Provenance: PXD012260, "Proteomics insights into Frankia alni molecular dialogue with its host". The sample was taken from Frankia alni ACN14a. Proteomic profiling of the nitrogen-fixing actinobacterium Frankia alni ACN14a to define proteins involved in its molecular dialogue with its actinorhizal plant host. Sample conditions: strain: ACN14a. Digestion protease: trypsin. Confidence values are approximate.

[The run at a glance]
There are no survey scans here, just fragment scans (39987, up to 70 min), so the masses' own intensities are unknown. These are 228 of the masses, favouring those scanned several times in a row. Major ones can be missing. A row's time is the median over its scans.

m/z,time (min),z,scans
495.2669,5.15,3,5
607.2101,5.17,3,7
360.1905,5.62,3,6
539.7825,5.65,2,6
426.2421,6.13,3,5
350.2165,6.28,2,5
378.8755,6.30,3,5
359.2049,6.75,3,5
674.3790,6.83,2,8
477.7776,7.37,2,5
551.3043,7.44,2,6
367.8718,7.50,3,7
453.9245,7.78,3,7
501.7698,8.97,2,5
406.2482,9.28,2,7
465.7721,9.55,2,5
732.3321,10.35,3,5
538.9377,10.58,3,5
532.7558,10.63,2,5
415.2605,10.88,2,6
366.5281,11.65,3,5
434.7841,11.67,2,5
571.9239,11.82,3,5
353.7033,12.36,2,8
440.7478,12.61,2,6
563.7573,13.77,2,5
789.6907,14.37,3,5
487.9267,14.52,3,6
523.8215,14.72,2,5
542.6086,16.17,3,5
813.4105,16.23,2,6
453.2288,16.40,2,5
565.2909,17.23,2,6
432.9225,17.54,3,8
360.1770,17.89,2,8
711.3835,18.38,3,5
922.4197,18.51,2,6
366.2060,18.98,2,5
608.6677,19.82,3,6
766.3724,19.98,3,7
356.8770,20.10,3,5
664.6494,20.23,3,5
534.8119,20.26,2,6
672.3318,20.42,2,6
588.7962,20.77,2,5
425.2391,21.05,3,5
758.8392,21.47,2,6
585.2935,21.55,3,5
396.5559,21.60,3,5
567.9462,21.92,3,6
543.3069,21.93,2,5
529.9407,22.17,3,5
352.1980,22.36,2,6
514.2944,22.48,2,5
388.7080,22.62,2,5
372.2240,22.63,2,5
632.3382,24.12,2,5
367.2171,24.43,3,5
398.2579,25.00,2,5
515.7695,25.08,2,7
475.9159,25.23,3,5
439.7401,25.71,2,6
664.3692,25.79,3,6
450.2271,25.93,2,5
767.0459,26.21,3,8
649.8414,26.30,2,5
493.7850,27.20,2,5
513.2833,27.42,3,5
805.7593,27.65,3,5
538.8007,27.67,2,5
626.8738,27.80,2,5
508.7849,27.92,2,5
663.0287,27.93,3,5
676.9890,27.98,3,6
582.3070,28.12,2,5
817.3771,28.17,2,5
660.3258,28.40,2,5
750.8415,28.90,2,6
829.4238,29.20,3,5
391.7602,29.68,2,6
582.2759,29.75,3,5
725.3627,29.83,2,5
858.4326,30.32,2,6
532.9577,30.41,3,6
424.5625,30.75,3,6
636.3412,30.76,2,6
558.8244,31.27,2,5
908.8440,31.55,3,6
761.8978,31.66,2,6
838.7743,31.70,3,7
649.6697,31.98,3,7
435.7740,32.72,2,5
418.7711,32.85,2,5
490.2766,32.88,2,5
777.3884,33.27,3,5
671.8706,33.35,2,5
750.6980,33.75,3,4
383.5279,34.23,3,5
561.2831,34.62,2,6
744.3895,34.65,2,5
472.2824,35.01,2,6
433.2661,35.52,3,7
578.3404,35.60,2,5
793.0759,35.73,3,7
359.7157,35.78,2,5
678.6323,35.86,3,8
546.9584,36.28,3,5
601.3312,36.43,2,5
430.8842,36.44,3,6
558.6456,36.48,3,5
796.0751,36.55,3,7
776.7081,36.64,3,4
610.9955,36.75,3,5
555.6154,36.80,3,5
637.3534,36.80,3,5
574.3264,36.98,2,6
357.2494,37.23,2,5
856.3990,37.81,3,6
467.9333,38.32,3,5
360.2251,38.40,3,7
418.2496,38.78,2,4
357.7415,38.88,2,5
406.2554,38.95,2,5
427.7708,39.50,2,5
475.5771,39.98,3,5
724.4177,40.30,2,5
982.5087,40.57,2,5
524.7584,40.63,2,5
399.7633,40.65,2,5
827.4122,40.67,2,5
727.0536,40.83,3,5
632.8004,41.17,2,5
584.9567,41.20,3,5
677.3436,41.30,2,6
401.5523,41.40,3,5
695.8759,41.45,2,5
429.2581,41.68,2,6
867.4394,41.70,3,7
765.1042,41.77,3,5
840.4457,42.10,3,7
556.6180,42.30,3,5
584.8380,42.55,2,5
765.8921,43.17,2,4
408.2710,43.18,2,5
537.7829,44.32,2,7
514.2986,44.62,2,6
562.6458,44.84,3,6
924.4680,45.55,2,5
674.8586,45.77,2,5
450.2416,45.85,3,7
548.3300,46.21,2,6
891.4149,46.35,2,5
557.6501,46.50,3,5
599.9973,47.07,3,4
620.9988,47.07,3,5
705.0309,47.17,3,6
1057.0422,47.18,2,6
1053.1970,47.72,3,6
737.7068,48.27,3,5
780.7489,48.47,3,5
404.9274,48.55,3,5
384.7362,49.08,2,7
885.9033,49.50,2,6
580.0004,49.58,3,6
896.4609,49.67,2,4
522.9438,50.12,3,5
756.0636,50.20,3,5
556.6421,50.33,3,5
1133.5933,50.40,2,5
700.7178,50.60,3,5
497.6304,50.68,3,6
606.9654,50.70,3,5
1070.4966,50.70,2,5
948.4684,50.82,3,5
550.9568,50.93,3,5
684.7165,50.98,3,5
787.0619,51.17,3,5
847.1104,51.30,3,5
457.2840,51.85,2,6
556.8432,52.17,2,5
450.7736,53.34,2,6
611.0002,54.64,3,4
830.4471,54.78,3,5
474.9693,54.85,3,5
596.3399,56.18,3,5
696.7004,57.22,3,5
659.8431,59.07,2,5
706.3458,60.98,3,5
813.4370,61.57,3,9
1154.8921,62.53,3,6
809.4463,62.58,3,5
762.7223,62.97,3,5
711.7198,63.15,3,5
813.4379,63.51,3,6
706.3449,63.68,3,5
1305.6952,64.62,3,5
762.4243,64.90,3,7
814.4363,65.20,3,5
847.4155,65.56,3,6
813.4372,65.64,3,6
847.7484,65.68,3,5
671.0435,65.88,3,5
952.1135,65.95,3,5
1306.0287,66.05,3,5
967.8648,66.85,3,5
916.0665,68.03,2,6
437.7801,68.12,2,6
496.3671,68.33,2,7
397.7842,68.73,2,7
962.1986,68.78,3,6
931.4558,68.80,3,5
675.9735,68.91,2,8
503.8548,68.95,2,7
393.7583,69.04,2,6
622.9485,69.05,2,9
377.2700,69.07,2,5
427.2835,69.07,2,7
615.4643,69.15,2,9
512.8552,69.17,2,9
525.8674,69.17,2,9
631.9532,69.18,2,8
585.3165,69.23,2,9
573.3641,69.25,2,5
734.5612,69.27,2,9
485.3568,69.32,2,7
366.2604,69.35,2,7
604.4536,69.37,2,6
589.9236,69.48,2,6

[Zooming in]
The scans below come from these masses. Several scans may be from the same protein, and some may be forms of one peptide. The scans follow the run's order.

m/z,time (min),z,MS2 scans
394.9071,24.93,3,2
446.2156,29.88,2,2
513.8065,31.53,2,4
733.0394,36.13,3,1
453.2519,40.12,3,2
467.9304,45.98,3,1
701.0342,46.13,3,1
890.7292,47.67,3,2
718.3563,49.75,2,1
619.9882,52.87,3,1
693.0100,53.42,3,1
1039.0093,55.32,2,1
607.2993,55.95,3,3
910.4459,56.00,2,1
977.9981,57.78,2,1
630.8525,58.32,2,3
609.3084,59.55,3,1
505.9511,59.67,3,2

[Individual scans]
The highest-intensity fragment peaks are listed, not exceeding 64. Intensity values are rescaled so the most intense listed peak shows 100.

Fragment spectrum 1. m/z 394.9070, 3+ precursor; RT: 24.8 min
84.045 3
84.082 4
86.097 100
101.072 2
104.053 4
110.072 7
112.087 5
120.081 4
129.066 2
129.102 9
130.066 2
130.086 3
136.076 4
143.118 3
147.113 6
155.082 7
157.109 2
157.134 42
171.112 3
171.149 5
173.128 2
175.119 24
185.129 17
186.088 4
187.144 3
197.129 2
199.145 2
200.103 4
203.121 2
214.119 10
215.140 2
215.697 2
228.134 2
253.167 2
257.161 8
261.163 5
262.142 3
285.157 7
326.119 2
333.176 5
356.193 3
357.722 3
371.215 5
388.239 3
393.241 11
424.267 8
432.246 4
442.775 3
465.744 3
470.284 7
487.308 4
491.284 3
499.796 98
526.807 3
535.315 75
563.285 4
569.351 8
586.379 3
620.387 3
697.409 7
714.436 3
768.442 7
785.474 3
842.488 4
Rank 1: LAGGVAQVVGRR (99%)
Assignments: 175.119: y1, 388.239: y3, 487.308: y4, 586.379: y5, 714.436: y6, 357.722: y6++, 785.474: y7, 393.241: y7++, 442.775: y8++, 499.796: y10++, 535.315: y11++, 185.129: b2, 157.109: y1-H2O, 371.215: y3-NH3, 470.284: y4-NH3, 569.351: y5-NH3, 697.409: y6-NH3, 768.442: y7-NH3, 491.284: y10-NH3++, 526.807: y11-NH3++, 157.134: a2, 129.066: int(AG), 143.118: int(VA-CO), 171.112: int(VA), 171.149: int(VV-CO), 186.088: int(AGG), 199.145: int(VV), 200.103: int(AQ), 214.119: int(GGV), 228.134: int(QV), 285.157: int(AGGV), 356.193: int(GVAQ), 84.045: immonium Q-NH3, 86.097: immonium L/I, 101.072: immonium Q, 112.087: immonium R-NH3

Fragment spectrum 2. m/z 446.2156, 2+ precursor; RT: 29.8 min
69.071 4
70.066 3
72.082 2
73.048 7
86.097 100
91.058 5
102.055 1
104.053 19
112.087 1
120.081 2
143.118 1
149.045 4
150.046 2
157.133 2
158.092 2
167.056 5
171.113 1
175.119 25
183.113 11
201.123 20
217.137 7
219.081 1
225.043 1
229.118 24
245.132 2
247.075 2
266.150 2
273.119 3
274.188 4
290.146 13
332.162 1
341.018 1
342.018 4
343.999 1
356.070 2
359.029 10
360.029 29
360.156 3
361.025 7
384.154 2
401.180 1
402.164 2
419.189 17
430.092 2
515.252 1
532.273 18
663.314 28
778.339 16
Rank 1: IDMIEDR (99%)
Assignments: 175.119: y1, 290.146: y2, 419.189: y3, 532.273: y4, 663.314: y5, 332.162: y5++, 778.339: y6, 229.118: b2, 360.156: b3, 158.092: y1-NH3, 273.119: y2-NH3, 401.180: y3-H2O, 402.164: y3-NH3, 515.252: y4-NH3, 201.123: a2, 217.137: int(MI-CO), 219.081: int(DM-CO), 245.132: int(MI), 247.075: int(DM), 86.097: immonium L/I, 102.055: immonium E, 104.053: immonium M, 112.087: immonium R-NH3

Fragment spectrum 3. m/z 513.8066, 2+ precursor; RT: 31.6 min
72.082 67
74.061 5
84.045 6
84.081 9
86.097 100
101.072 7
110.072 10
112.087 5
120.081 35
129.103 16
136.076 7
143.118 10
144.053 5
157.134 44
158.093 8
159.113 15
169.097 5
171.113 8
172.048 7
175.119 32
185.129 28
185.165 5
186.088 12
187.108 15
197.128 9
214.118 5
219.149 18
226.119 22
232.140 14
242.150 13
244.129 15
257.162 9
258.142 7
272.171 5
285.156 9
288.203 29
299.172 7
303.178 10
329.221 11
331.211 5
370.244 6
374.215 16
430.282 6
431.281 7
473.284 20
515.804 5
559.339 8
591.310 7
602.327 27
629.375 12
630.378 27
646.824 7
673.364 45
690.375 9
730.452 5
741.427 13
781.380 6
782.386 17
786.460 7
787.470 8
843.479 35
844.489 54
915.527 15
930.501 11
Against scan 1, the neutral mass is about 156.10 Da lighter. The peaks in common include scan 1's b2 and y1. Moved by the same mass: scan 1's y3 to 232.140 (y2 here), y4 to 331.211 (y3 here), y5 to 430.282 (y4 here), y7 to 629.375 (y6 here).
Rank 1: LAGGVAQVVGR (99%)
Assignments: 175.119: y1, 232.140: y2, 331.211: y3, 430.282: y4, 629.375: y6, 185.129: b2, 242.150: b3, 299.172: b4, 158.093: y1-NH3, 157.134: a2, 186.088: int(AGG), 214.118: int(GGV), 285.156: int(AGGV), 72.082: immonium V, 84.045: immonium Q-NH3, 86.097: immonium L/I, 101.072: immonium Q, 112.087: immonium R-NH3

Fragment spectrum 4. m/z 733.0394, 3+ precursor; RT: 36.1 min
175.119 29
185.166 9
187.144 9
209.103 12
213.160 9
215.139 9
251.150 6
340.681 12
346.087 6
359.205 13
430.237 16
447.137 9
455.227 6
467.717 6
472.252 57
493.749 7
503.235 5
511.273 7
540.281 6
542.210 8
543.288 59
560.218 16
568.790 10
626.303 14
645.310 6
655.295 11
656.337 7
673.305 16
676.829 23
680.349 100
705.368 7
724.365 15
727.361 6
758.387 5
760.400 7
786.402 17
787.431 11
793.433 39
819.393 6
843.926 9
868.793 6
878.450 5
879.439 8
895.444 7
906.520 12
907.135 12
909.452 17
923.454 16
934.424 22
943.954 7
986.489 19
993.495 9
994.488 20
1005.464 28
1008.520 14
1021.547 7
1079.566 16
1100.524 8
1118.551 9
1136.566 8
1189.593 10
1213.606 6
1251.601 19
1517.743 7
Rank 1: RIEEAGYDAIAVNDHLAPSR (99%)
Assignments: 175.119: y1, 359.205: y3, 430.237: y4, 909.452: y8, 455.227: y8++, 1008.520: y9, 1079.566: y10, 540.281: y10++, 656.337: b6, 819.393: b7, 934.424: b8, 467.717: b8++, 1005.464: b9, 503.235: b9++, 1118.551: b10, 1189.593: b11, 1517.743: b14, 1100.524: b10-H2O, 727.361: precursor-NH3+++

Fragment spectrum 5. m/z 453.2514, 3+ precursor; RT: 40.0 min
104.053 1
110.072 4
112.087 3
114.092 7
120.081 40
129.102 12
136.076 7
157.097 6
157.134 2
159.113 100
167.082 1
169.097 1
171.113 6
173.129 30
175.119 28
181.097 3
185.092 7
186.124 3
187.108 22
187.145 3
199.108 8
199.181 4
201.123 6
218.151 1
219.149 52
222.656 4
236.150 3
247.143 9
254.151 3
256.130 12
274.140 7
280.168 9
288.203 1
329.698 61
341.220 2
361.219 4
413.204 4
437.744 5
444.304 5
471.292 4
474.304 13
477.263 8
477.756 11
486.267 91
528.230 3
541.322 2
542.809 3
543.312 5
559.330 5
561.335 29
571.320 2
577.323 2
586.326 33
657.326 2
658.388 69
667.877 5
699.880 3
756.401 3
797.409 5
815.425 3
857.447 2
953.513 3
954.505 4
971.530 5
Rank 1: SVSIPTVDDLRR (99%)
Assignments: 175.119: y1, 444.304: y3, 222.656: y3++, 559.330: y4, 280.168: y4++, 437.744: y7++, 971.530: y8, 486.267: y8++, 542.809: y9++, 586.326: y10++, 187.108: b2, 274.140: b3, 541.322: y4-H2O, 657.326: y5-NH3, 756.401: y6-NH3, 857.447: y7-NH3, 953.513: y8-H2O, 954.505: y8-NH3, 477.263: y8-H2O++, 477.756: y8-NH3++, 577.323: y10-H2O++, 169.097: b2-H2O, 256.130: b3-H2O, 159.113: a2, 171.113: int(PT-CO), 173.129: int(SI-CO), 181.097: int(PT-H2O), 199.108: int(PT), 201.123: int(SI), 413.204: int(PTVD), 528.230: int(PTVDD), 112.087: immonium R-NH3
Further peaks fit a co-eluting peptide: FVPSLSVR [z=2] - 247.143: b2, 361.219: y3, 474.304: y4, 561.335: y5, 658.388: y6

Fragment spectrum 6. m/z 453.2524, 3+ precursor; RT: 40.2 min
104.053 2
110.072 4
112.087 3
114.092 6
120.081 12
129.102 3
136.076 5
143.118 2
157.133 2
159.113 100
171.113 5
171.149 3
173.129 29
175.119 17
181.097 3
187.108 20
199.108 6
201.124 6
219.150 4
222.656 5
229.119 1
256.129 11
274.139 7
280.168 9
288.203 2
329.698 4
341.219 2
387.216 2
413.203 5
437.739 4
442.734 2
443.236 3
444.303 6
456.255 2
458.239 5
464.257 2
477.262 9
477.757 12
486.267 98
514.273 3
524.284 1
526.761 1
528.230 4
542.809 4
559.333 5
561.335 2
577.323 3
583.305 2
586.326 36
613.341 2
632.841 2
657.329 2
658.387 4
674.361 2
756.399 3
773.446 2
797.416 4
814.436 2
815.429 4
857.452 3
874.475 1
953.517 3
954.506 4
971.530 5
Same precursor as scan 5 and at about the same time. Recurring here: that scan's y3++, y4, y4++, y7++, y8, y8++, y9++ and y10++.
Rank 1: SVSIPTVDDLRR (99%)
Assignments: 175.119: y1, 444.303: y3, 222.656: y3++, 559.333: y4, 280.168: y4++, 674.361: y5, 874.475: y7, 437.739: y7++, 971.530: y8, 486.267: y8++, 542.809: y9++, 586.326: y10++, 187.108: b2, 274.139: b3, 657.329: y5-NH3, 756.399: y6-NH3, 857.452: y7-NH3, 953.517: y8-H2O, 954.506: y8-NH3, 477.262: y8-H2O++, 477.757: y8-NH3++, 577.323: y10-H2O++, 256.129: b3-H2O, 159.113: a2, 171.113: int(PT-CO), 173.129: int(SI-CO), 181.097: int(PT-H2O), 199.108: int(PT), 201.124: int(SI), 229.119: int(DL), 413.203: int(PTVD), 528.230: int(PTVDD), 112.087: immonium R-NH3

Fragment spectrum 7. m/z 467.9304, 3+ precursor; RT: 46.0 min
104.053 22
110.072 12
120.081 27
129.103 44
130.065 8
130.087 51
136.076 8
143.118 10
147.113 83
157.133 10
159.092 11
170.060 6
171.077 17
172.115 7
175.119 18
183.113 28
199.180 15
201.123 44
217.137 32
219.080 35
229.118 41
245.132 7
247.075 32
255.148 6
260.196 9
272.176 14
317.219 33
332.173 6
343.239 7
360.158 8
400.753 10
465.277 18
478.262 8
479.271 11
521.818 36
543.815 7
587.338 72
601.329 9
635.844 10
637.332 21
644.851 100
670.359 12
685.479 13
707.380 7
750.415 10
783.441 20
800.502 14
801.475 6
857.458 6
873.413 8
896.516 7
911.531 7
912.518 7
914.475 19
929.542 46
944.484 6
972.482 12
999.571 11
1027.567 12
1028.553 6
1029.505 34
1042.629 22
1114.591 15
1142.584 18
Relative to scan 2, this peptide measures about 510.35 Da heavier. Shared peaks include that scan's b2 and b3. Shifted by that mass, divided by the ion's charge: scan 2's y1 to 685.479 (y6 here), y2 to 800.502 (y7 here), y3 to 929.542 (y8 here), y4 to 1042.629 (y9 here), y5++ to 587.338 (y10++ here).
Rank 1: IDMIEDRLVGIK (99%)
Assignments: 147.113: y1, 260.196: y2, 317.219: y3, 685.479: y6, 343.239: y6++, 800.502: y7, 400.753: y7++, 929.542: y8, 465.277: y8++, 1042.629: y9, 521.818: y9++, 587.338: y10++, 644.851: y11++, 229.118: b2, 360.158: b3, 873.413: b7, 1142.584: b10, 129.103: y1-H2O, 130.087: y1-NH3, 911.531: y8-H2O, 912.518: y8-NH3, 635.844: y11-H2O++, 201.123: a2, 1114.591: a10, 217.137: int(MI-CO), 219.080: int(DM-CO), 245.132: int(MI), 247.075: int(DM), 104.053: immonium M

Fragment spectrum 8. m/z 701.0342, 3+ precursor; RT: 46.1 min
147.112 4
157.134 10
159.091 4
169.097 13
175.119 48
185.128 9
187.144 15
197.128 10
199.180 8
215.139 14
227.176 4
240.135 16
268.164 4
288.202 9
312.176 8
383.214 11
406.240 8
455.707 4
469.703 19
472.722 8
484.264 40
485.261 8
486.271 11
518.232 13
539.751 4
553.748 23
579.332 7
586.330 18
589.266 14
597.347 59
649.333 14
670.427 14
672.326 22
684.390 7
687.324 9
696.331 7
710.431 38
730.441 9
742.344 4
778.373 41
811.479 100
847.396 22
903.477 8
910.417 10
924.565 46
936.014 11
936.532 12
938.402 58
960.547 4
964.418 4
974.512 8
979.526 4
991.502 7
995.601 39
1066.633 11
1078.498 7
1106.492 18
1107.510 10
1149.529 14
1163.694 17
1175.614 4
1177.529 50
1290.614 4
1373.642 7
Rank 1: SREIYEC[Carbamidomethyl]PAAITLLTAHR (99%)
Assignments: 175.119: y1, 312.176: y2, 383.214: y3, 484.264: y4, 597.347: y5, 710.431: y6, 811.479: y7, 406.240: y7++, 924.565: y8, 995.601: y9, 1066.633: y10, 1163.694: y11, 486.271: b4, 649.333: b5, 778.373: b6, 938.402: b7, 469.703: b7++, 518.232: b8++, 1106.492: b9, 553.748: b9++, 1177.529: b10, 589.266: b10++, 1290.614: b11, 696.331: b12++, 579.332: y5-H2O, 1373.642: b12-H2O, 687.324: b12-H2O++, 1078.498: a9, 1149.529: a10, 157.134: int(AI-CO), 169.097: int(PA), 185.128: int(AI), 187.144: int(IT-CO), 197.128: int(IT-H2O), 199.180: int(LL-CO), 215.139: int(IT), 227.176: int(LL), 240.135: int(PAA)

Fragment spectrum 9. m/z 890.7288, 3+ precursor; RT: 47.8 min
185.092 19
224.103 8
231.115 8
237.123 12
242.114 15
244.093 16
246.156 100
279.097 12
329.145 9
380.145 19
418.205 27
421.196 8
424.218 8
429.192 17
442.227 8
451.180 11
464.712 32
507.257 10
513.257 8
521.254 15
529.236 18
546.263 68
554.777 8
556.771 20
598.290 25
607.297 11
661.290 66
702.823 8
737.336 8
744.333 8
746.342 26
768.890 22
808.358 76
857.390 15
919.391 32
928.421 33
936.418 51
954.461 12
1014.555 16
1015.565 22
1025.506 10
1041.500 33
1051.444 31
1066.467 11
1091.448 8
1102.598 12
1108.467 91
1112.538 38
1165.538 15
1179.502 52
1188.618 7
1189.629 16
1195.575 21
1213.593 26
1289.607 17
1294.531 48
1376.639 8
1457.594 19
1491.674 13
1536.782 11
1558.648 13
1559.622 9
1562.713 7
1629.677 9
Rank 1: SPGSLYDHALATYDAGDQFDQGDAR (99%)
Assignments: 246.156: y2, 418.205: y4, 546.263: y5, 661.290: y6, 808.358: y7, 936.418: y8, 1051.444: y9, 1108.467: y10, 1179.502: y11, 1294.531: y12, 1457.594: y13, 1558.648: y14, 1629.677: y15, 185.092: b2, 242.114: b3, 329.145: b4, 442.227: b5, 429.192: b8++, 928.421: b9, 464.712: b9++, 1041.500: b10, 521.254: b10++, 1112.538: b11, 556.771: b11++, 1213.593: b12, 607.297: b12++, 1376.639: b13, 1491.674: b14, 746.342: b14++, 1562.713: b15, 529.236: y5-NH3, 919.391: y8-NH3, 1091.448: y10-NH3, 224.103: b3-H2O, 424.218: b5-H2O, 1195.575: b12-H2O, 598.290: b12-H2O++, 737.336: b14-H2O++, 244.093: int(DQ), 279.097: int(YD), 380.145: int(TYD), 451.180: int(ATYD)

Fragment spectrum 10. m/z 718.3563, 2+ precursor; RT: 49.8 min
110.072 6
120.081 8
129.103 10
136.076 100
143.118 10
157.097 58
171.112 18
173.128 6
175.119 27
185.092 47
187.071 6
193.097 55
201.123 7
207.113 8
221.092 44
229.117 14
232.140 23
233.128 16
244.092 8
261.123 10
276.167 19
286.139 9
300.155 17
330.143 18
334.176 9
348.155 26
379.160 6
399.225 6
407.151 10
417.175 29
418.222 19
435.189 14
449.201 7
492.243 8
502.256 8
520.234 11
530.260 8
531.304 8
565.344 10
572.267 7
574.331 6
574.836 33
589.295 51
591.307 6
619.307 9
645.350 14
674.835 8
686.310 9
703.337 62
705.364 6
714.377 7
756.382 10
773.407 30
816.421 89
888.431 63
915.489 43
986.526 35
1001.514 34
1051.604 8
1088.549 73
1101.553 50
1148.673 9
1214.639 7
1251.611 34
Rank 1: SPYSIDQNLWGR (90%)
Assignments: 175.119: y1, 232.140: y2, 418.222: y3, 531.304: y4, 645.350: y5, 773.407: y6, 888.431: y7, 1001.514: y8, 1088.549: y9, 1251.611: y10, 674.835: y11++, 185.092: b2, 348.155: b3, 435.189: b4, 756.382: y6-NH3, 330.143: b3-H2O, 417.175: b4-H2O, 530.260: b5-H2O, 157.097: a2, 173.128: int(SI-CO), 201.123: int(SI), 229.117: int(ID), 233.128: int(PY-CO), 244.092: int(DQ), 261.123: int(PY), 136.076: immonium Y
Further peaks fit a co-eluting peptide: GYLDAVINPSETR [z=2] - 221.092: b2, 276.167: y2, 334.176: b3, 449.201: b4, 492.243: y4, 589.295: y5, 619.307: b6, 703.337: y6, 816.421: y7, 915.489: y8, 986.526: y9, 1101.553: y10, 1214.639: y11

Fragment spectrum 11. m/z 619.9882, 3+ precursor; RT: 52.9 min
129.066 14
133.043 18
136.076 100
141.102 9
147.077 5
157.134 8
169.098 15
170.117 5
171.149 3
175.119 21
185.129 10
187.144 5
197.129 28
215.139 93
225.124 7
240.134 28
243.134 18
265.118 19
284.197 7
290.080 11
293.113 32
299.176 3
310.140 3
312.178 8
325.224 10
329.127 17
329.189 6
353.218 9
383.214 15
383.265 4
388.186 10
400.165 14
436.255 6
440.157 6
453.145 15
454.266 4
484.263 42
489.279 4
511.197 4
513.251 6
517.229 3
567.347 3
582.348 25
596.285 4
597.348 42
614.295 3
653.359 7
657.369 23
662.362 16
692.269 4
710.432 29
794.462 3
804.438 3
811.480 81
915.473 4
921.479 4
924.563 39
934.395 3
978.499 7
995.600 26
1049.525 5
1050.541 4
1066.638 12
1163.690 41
Relative to scan 8, this peptide measures about 243.14 Da lighter. The peaks in common include that scan's y4, y5, y6, y7, y8, y9, y10 and y11. Moved by the same mass: scan 8's b4 to 243.134 (b2 here), b10 to 934.395 (b8 here).
Rank 1: EIYEC[Carbamidomethyl]PAAITLLTAHR (99%)
Assignments: 175.119: y1, 312.178: y2, 383.214: y3, 484.263: y4, 597.348: y5, 299.176: y5++, 710.432: y6, 811.480: y7, 924.563: y8, 995.600: y9, 1066.638: y10, 1163.690: y11, 582.348: y11++, 662.362: y12++, 243.134: b2, 934.395: b8, 653.359: y12-H2O++, 225.124: b2-H2O, 388.186: b3-H2O, 517.229: b4-H2O, 215.139: a2, 141.102: int(PA-CO), 157.134: int(AI-CO), 169.098: int(PA), 185.129: int(AI), 240.134: int(PAA), 265.118: int(YE-CO), 290.080: int(EC[Carbamidomethyl]), 293.113: int(YE), 329.127: int(C[Carbamidomethyl]PA), 353.218: int(PAAI), 400.165: int(C[Carbamidomethyl]PAA), 453.145: int(YEC[Carbamidomethyl]), 454.266: int(PAAIT), 567.347: int(PAAITL), 133.043: immonium C(cam), 136.076: immonium Y

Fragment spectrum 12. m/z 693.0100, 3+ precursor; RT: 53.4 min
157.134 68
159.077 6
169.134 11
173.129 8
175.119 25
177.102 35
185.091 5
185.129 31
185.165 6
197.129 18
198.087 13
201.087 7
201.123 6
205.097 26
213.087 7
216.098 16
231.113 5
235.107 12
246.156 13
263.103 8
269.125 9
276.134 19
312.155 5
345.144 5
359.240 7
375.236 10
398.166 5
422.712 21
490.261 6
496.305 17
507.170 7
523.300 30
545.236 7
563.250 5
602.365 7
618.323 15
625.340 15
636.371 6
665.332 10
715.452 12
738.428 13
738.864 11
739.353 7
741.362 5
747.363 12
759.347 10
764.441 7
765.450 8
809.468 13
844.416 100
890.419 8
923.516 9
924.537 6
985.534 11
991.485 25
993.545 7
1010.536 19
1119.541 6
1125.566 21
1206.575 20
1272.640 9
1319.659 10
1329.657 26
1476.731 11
Rank 1: AIAGSAEFGFDSNALEHLAR via the M+1 peak (90%)
Assignments: 175.119: y1, 246.156: y2, 359.240: y3, 496.305: y4, 625.340: y5, 738.428: y6, 809.468: y7, 923.516: y8, 1010.536: y9, 1125.566: y10, 1272.640: y11, 1329.657: y12, 665.332: y12++, 1476.731: y13, 738.864: y13++, 185.129: b2, 747.363: b8, 157.134: a2, 198.087: int(AGS-H2O), 216.098: int(AGS), 345.144: int(GSAE)

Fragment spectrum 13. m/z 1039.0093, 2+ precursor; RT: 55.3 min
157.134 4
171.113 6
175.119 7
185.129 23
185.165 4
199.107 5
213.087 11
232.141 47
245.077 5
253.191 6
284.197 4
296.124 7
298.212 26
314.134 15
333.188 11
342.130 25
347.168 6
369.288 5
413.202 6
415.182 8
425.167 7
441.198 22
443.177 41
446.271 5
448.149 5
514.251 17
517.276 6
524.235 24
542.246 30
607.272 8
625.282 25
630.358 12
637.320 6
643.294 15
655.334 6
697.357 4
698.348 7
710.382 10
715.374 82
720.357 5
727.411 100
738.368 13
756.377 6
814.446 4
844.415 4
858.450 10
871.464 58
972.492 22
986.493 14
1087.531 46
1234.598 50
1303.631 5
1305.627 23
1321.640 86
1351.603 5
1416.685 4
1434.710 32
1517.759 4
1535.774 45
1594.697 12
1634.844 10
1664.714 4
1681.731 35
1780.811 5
Rank 1: TPDEVTISFTDGVPTGLDGR (99%)
Assignments: 175.119: y1, 232.141: y2, 347.168: y3, 517.276: y5, 715.374: y7, 814.446: y8, 871.464: y9, 986.493: y10, 1087.531: y11, 1234.598: y12, 1321.640: y13, 1434.710: y14, 1535.774: y15, 1634.844: y16, 199.107: b2, 314.134: b3, 443.177: b4, 542.246: b5, 643.294: b6, 756.377: b7, 697.357: y7-H2O, 698.348: y7-NH3, 1303.631: y13-H2O, 1517.759: y15-H2O, 296.124: b3-H2O, 425.167: b4-H2O, 524.235: b5-H2O, 625.282: b6-H2O, 738.368: b7-H2O, 171.113: a2, 415.182: a4, 514.251: a5, 213.087: int(PD), 245.077: int(DE), 342.130: int(PDE), 441.198: int(PDEV), 655.334: int(PDEVTI)

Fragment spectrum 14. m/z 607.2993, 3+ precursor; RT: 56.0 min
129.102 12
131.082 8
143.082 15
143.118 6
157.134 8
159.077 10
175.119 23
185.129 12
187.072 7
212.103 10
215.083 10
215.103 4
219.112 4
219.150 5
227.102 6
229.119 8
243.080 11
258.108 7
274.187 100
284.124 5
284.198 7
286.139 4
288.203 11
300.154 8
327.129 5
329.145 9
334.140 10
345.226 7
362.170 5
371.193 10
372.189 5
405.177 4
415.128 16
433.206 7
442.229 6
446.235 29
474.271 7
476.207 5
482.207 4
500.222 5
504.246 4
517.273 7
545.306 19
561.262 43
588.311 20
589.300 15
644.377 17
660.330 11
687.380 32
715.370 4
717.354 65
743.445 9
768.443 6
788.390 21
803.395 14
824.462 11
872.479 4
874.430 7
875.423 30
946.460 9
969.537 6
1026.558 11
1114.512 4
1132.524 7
Rank 1: AALDAFVDAASAGVDGDVR (99%)
Assignments: 175.119: y1, 274.187: y2, 446.235: y4, 561.262: y5, 660.330: y6, 717.354: y7, 788.390: y8, 875.423: y9, 946.460: y10, 1132.524: y12, 143.082: b2, 371.193: b4, 442.229: b5, 589.300: b6, 803.395: b8, 874.430: b9, 372.189: y3-NH3, 1114.512: y12-H2O, 131.082: int(AS-CO), 157.134: int(AL-CO), 159.077: int(AS), 185.129: int(AL), 187.072: int(DA), 215.103: int(VD), 219.112: int(AF), 229.119: int(LD), 258.108: int(DAA), 286.139: int(VDA), 300.154: int(ALD), 329.145: int(GVDG), 334.140: int(DAF), 362.170: int(FVD), 433.206: int(DAFV)

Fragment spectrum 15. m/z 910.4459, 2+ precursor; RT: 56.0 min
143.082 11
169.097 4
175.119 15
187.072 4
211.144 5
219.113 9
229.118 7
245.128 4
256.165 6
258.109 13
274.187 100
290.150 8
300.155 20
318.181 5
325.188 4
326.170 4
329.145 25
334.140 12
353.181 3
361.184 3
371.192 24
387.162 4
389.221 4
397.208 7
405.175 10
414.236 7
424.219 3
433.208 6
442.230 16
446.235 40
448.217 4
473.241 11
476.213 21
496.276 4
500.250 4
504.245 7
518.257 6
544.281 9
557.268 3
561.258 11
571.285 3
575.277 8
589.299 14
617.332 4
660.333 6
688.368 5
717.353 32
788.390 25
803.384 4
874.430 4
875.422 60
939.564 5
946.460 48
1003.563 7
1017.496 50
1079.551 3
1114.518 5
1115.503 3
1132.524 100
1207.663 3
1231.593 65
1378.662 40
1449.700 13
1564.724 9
Same neutral mass as scan 14, at another charge and at about the same time. Recurring here: that scan's y4, y5, y6, y7, y8, y9, y10 and y12.
Rank 1: AALDAFVDAASAGVDGDVR (99%)
Assignments: 175.119: y1, 274.187: y2, 446.235: y4, 561.258: y5, 660.333: y6, 717.353: y7, 788.390: y8, 875.422: y9, 946.460: y10, 1017.496: y11, 1132.524: y12, 1231.593: y13, 1378.662: y14, 1449.700: y15, 1564.724: y16, 143.082: b2, 256.165: b3, 371.192: b4, 442.230: b5, 589.299: b6, 688.368: b7, 874.430: b9, 500.250: y11-H2O++, 1114.518: y12-H2O, 1115.503: y12-NH3, 353.181: b4-H2O, 424.219: b5-H2O, 571.285: b6-H2O, 414.236: a5, 187.072: int(DA), 219.113: int(AF), 229.118: int(LD), 258.109: int(DAA), 300.155: int(ALD), 318.181: int(AFV), 329.145: int(GVDG), 334.140: int(DAF), 433.208: int(DAFV)

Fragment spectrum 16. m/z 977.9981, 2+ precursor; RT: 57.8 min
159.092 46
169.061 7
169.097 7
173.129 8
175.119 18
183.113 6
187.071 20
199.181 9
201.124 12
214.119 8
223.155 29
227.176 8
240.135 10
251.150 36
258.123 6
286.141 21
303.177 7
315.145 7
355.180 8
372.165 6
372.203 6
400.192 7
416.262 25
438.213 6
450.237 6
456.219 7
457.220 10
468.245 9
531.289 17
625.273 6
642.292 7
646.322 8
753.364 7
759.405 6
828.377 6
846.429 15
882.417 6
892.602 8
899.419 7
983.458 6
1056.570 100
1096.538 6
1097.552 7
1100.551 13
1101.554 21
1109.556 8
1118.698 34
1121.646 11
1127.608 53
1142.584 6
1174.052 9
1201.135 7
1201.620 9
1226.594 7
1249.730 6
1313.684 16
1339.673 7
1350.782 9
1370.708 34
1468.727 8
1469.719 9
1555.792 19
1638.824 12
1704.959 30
Rank 1: AAAWGQGWAPLSIDDLGAR (90%)
Assignments: 175.119: y1, 303.177: y3, 416.262: y4, 531.289: y5, 646.322: y6, 759.405: y7, 846.429: y8, 1056.570: y10, 1127.608: y11, 1313.684: y12, 1370.708: y13, 1555.792: y15, 214.119: b3, 457.220: b5, 828.377: b8, 899.419: b9, 1109.556: b11, 625.273: b7-NH3, 169.097: int(AP), 173.129: int(LS-CO), 183.113: int(LS-H2O), 201.124: int(LS), 258.123: int(AW), 286.141: int(DLG), 315.145: int(AWG), 355.180: int(WAP), 372.165: int(WGQ), 159.092: immonium W

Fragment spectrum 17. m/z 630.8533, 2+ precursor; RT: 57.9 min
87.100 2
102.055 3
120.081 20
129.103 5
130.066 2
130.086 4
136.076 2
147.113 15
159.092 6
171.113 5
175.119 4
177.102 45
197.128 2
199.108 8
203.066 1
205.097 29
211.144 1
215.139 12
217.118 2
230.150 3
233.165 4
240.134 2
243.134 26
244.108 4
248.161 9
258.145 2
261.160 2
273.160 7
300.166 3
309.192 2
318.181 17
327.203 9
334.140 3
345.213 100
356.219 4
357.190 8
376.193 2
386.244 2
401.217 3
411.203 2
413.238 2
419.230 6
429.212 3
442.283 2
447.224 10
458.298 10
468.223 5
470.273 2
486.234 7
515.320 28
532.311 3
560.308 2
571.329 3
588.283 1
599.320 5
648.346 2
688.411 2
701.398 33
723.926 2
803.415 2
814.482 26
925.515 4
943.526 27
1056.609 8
Rank 1: GFIELWGLPTK (99%)
Assignments: 147.113: y1, 248.161: y2, 345.213: y3, 458.298: y4, 515.320: y5, 701.398: y6, 814.482: y7, 943.526: y8, 1056.609: y9, 205.097: b2, 318.181: b3, 447.224: b4, 560.308: b5, 803.415: b7, 129.103: y1-H2O, 130.086: y1-NH3, 230.150: y2-H2O, 327.203: y3-H2O, 925.515: y8-H2O, 429.212: b4-H2O, 177.102: a2, 419.230: a4, 532.311: a5, 171.113: int(GL), 199.108: int(PT), 211.144: int(LP), 215.139: int(IE-CO), 233.165: int(FI-CO), 243.134: int(IE), 244.108: int(WG), 261.160: int(FI), 356.219: int(IEL), 357.190: int(LWG), 470.273: int(LWGL), 486.234: int(ELWG), 102.055: immonium E, 120.081: immonium F, 159.092: immonium W

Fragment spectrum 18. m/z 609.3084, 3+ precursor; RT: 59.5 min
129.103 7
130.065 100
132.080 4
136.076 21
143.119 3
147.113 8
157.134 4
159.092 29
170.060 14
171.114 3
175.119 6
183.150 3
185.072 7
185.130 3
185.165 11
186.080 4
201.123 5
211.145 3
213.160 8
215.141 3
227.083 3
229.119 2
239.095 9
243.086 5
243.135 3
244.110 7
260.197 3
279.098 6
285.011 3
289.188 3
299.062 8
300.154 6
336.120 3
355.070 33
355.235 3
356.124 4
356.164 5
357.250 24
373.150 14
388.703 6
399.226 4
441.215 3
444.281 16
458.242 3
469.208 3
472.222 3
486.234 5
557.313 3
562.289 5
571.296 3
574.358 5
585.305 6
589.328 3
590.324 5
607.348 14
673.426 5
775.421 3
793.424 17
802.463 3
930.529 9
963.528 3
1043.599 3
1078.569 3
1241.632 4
Rank 1: WGEIVYDGLWYSPLK (99%)
Assignments: 147.113: y1, 260.197: y2, 357.250: y3, 444.281: y4, 607.348: y5, 793.424: y6, 963.528: y8, 244.110: b2, 373.150: b3, 486.234: b4, 585.305: b5, 129.103: y1-H2O, 589.328: y5-H2O, 590.324: y5-NH3, 775.421: y6-H2O, 388.703: y6-NH3++, 458.242: a4, 300.154: int(GEI), 336.120: int(YDG), 399.226: int(GEIV), 472.222: int(DGLW), 136.076: immonium Y, 159.092: immonium W

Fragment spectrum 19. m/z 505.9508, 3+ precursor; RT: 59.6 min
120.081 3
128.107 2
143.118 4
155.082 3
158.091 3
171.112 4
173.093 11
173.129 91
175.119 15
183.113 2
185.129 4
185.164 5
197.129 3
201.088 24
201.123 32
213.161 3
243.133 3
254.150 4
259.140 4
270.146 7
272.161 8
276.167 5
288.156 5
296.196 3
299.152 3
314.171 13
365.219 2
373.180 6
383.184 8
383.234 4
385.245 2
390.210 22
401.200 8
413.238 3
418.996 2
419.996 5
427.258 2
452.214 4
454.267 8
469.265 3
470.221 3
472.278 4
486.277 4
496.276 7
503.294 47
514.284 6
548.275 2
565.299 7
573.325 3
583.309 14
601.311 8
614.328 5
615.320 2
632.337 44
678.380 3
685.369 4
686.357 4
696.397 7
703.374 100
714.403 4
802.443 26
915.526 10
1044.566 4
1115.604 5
Rank 1: SLSLAELVAELNTR (99%)
Assignments: 175.119: y1, 276.167: y2, 390.210: y3, 503.294: y4, 632.337: y5, 703.374: y6, 802.443: y7, 915.526: y8, 1044.566: y9, 1115.604: y10, 201.123: b2, 288.156: b3, 472.278: b5, 714.403: b7, 158.091: y1-NH3, 259.140: y2-NH3, 373.180: y3-NH3, 614.328: y5-H2O, 685.369: y6-H2O, 183.113: b2-H2O, 270.146: b3-H2O, 454.267: b5-H2O, 583.309: b6-H2O, 696.397: b7-H2O, 173.129: a2, 143.118: int(VA-CO), 171.112: int(VA), 173.093: int(AE-CO), 185.129: int(LA), 185.164: int(LV-CO), 201.088: int(AE), 213.161: int(LV), 243.133: int(EL), 254.150: int(SLA-H2O), 272.161: int(SLA), 314.171: int(LAE), 385.245: int(LSLA), 413.238: int(AELV), 427.258: int(LAEL)

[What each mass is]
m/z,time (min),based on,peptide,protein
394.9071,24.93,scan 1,LAGGVAQVVGRR,argG
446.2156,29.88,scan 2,IDMIEDR,argG
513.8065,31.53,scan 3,LAGGVAQVVGR,argG
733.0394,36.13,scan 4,RIEEAGYDAIAVNDHLAPSR,Luciferase-like domain-containing protein (Q0RIR0)
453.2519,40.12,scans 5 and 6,SVSIPTVDDLRR,Luciferase-like domain-containing protein (Q0RIR0)
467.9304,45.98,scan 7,IDMIEDRLVGIK,argG
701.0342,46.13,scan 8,SREIYEC[Carbamidomethyl]PAAITLLTAHR,argG
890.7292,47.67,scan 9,SPGSLYDHALATYDAGDQFDQGDAR,argG
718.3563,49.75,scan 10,SPYSIDQNLWGR,argG
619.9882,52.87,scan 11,EIYEC[Carbamidomethyl]PAAITLLTAHR,argG
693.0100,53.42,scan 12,AIAGSAEFGFDSNALEHLAR via the M+1 peak,pyrH
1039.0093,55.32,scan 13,TPDEVTISFTDGVPTGLDGR,argG
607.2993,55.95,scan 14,AALDAFVDAASAGVDGDVR,argG
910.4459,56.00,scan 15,AALDAFVDAASAGVDGDVR,argG
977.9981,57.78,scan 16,AAAWGQGWAPLSIDDLGAR,Luciferase-like domain-containing protein (Q0RIR0)
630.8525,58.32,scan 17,GFIELWGLPTK,argG
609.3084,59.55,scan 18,WGEIVYDGLWYSPLK,argG
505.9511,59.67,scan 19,SLSLAELVAELNTR,argG

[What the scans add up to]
- Scans 1, 2, 3, 7, 8, 9, 10, 11, 13, 14, 15, 17, 18 and 19: 13 peptides of Argininosuccinate synthase (argG, Q0RFB2). These scans cover residues 172-183, 213-246, 255-284, 306-339 and 342-389 of its 400 residues.
- Scans 4, 5, 6 and 16: 3 peptides of Luciferase-like domain-containing protein (FRAAL3964, Q0RIR0). These scans cover residues 22-41, 182-200 and 204-215 of its 302 residues.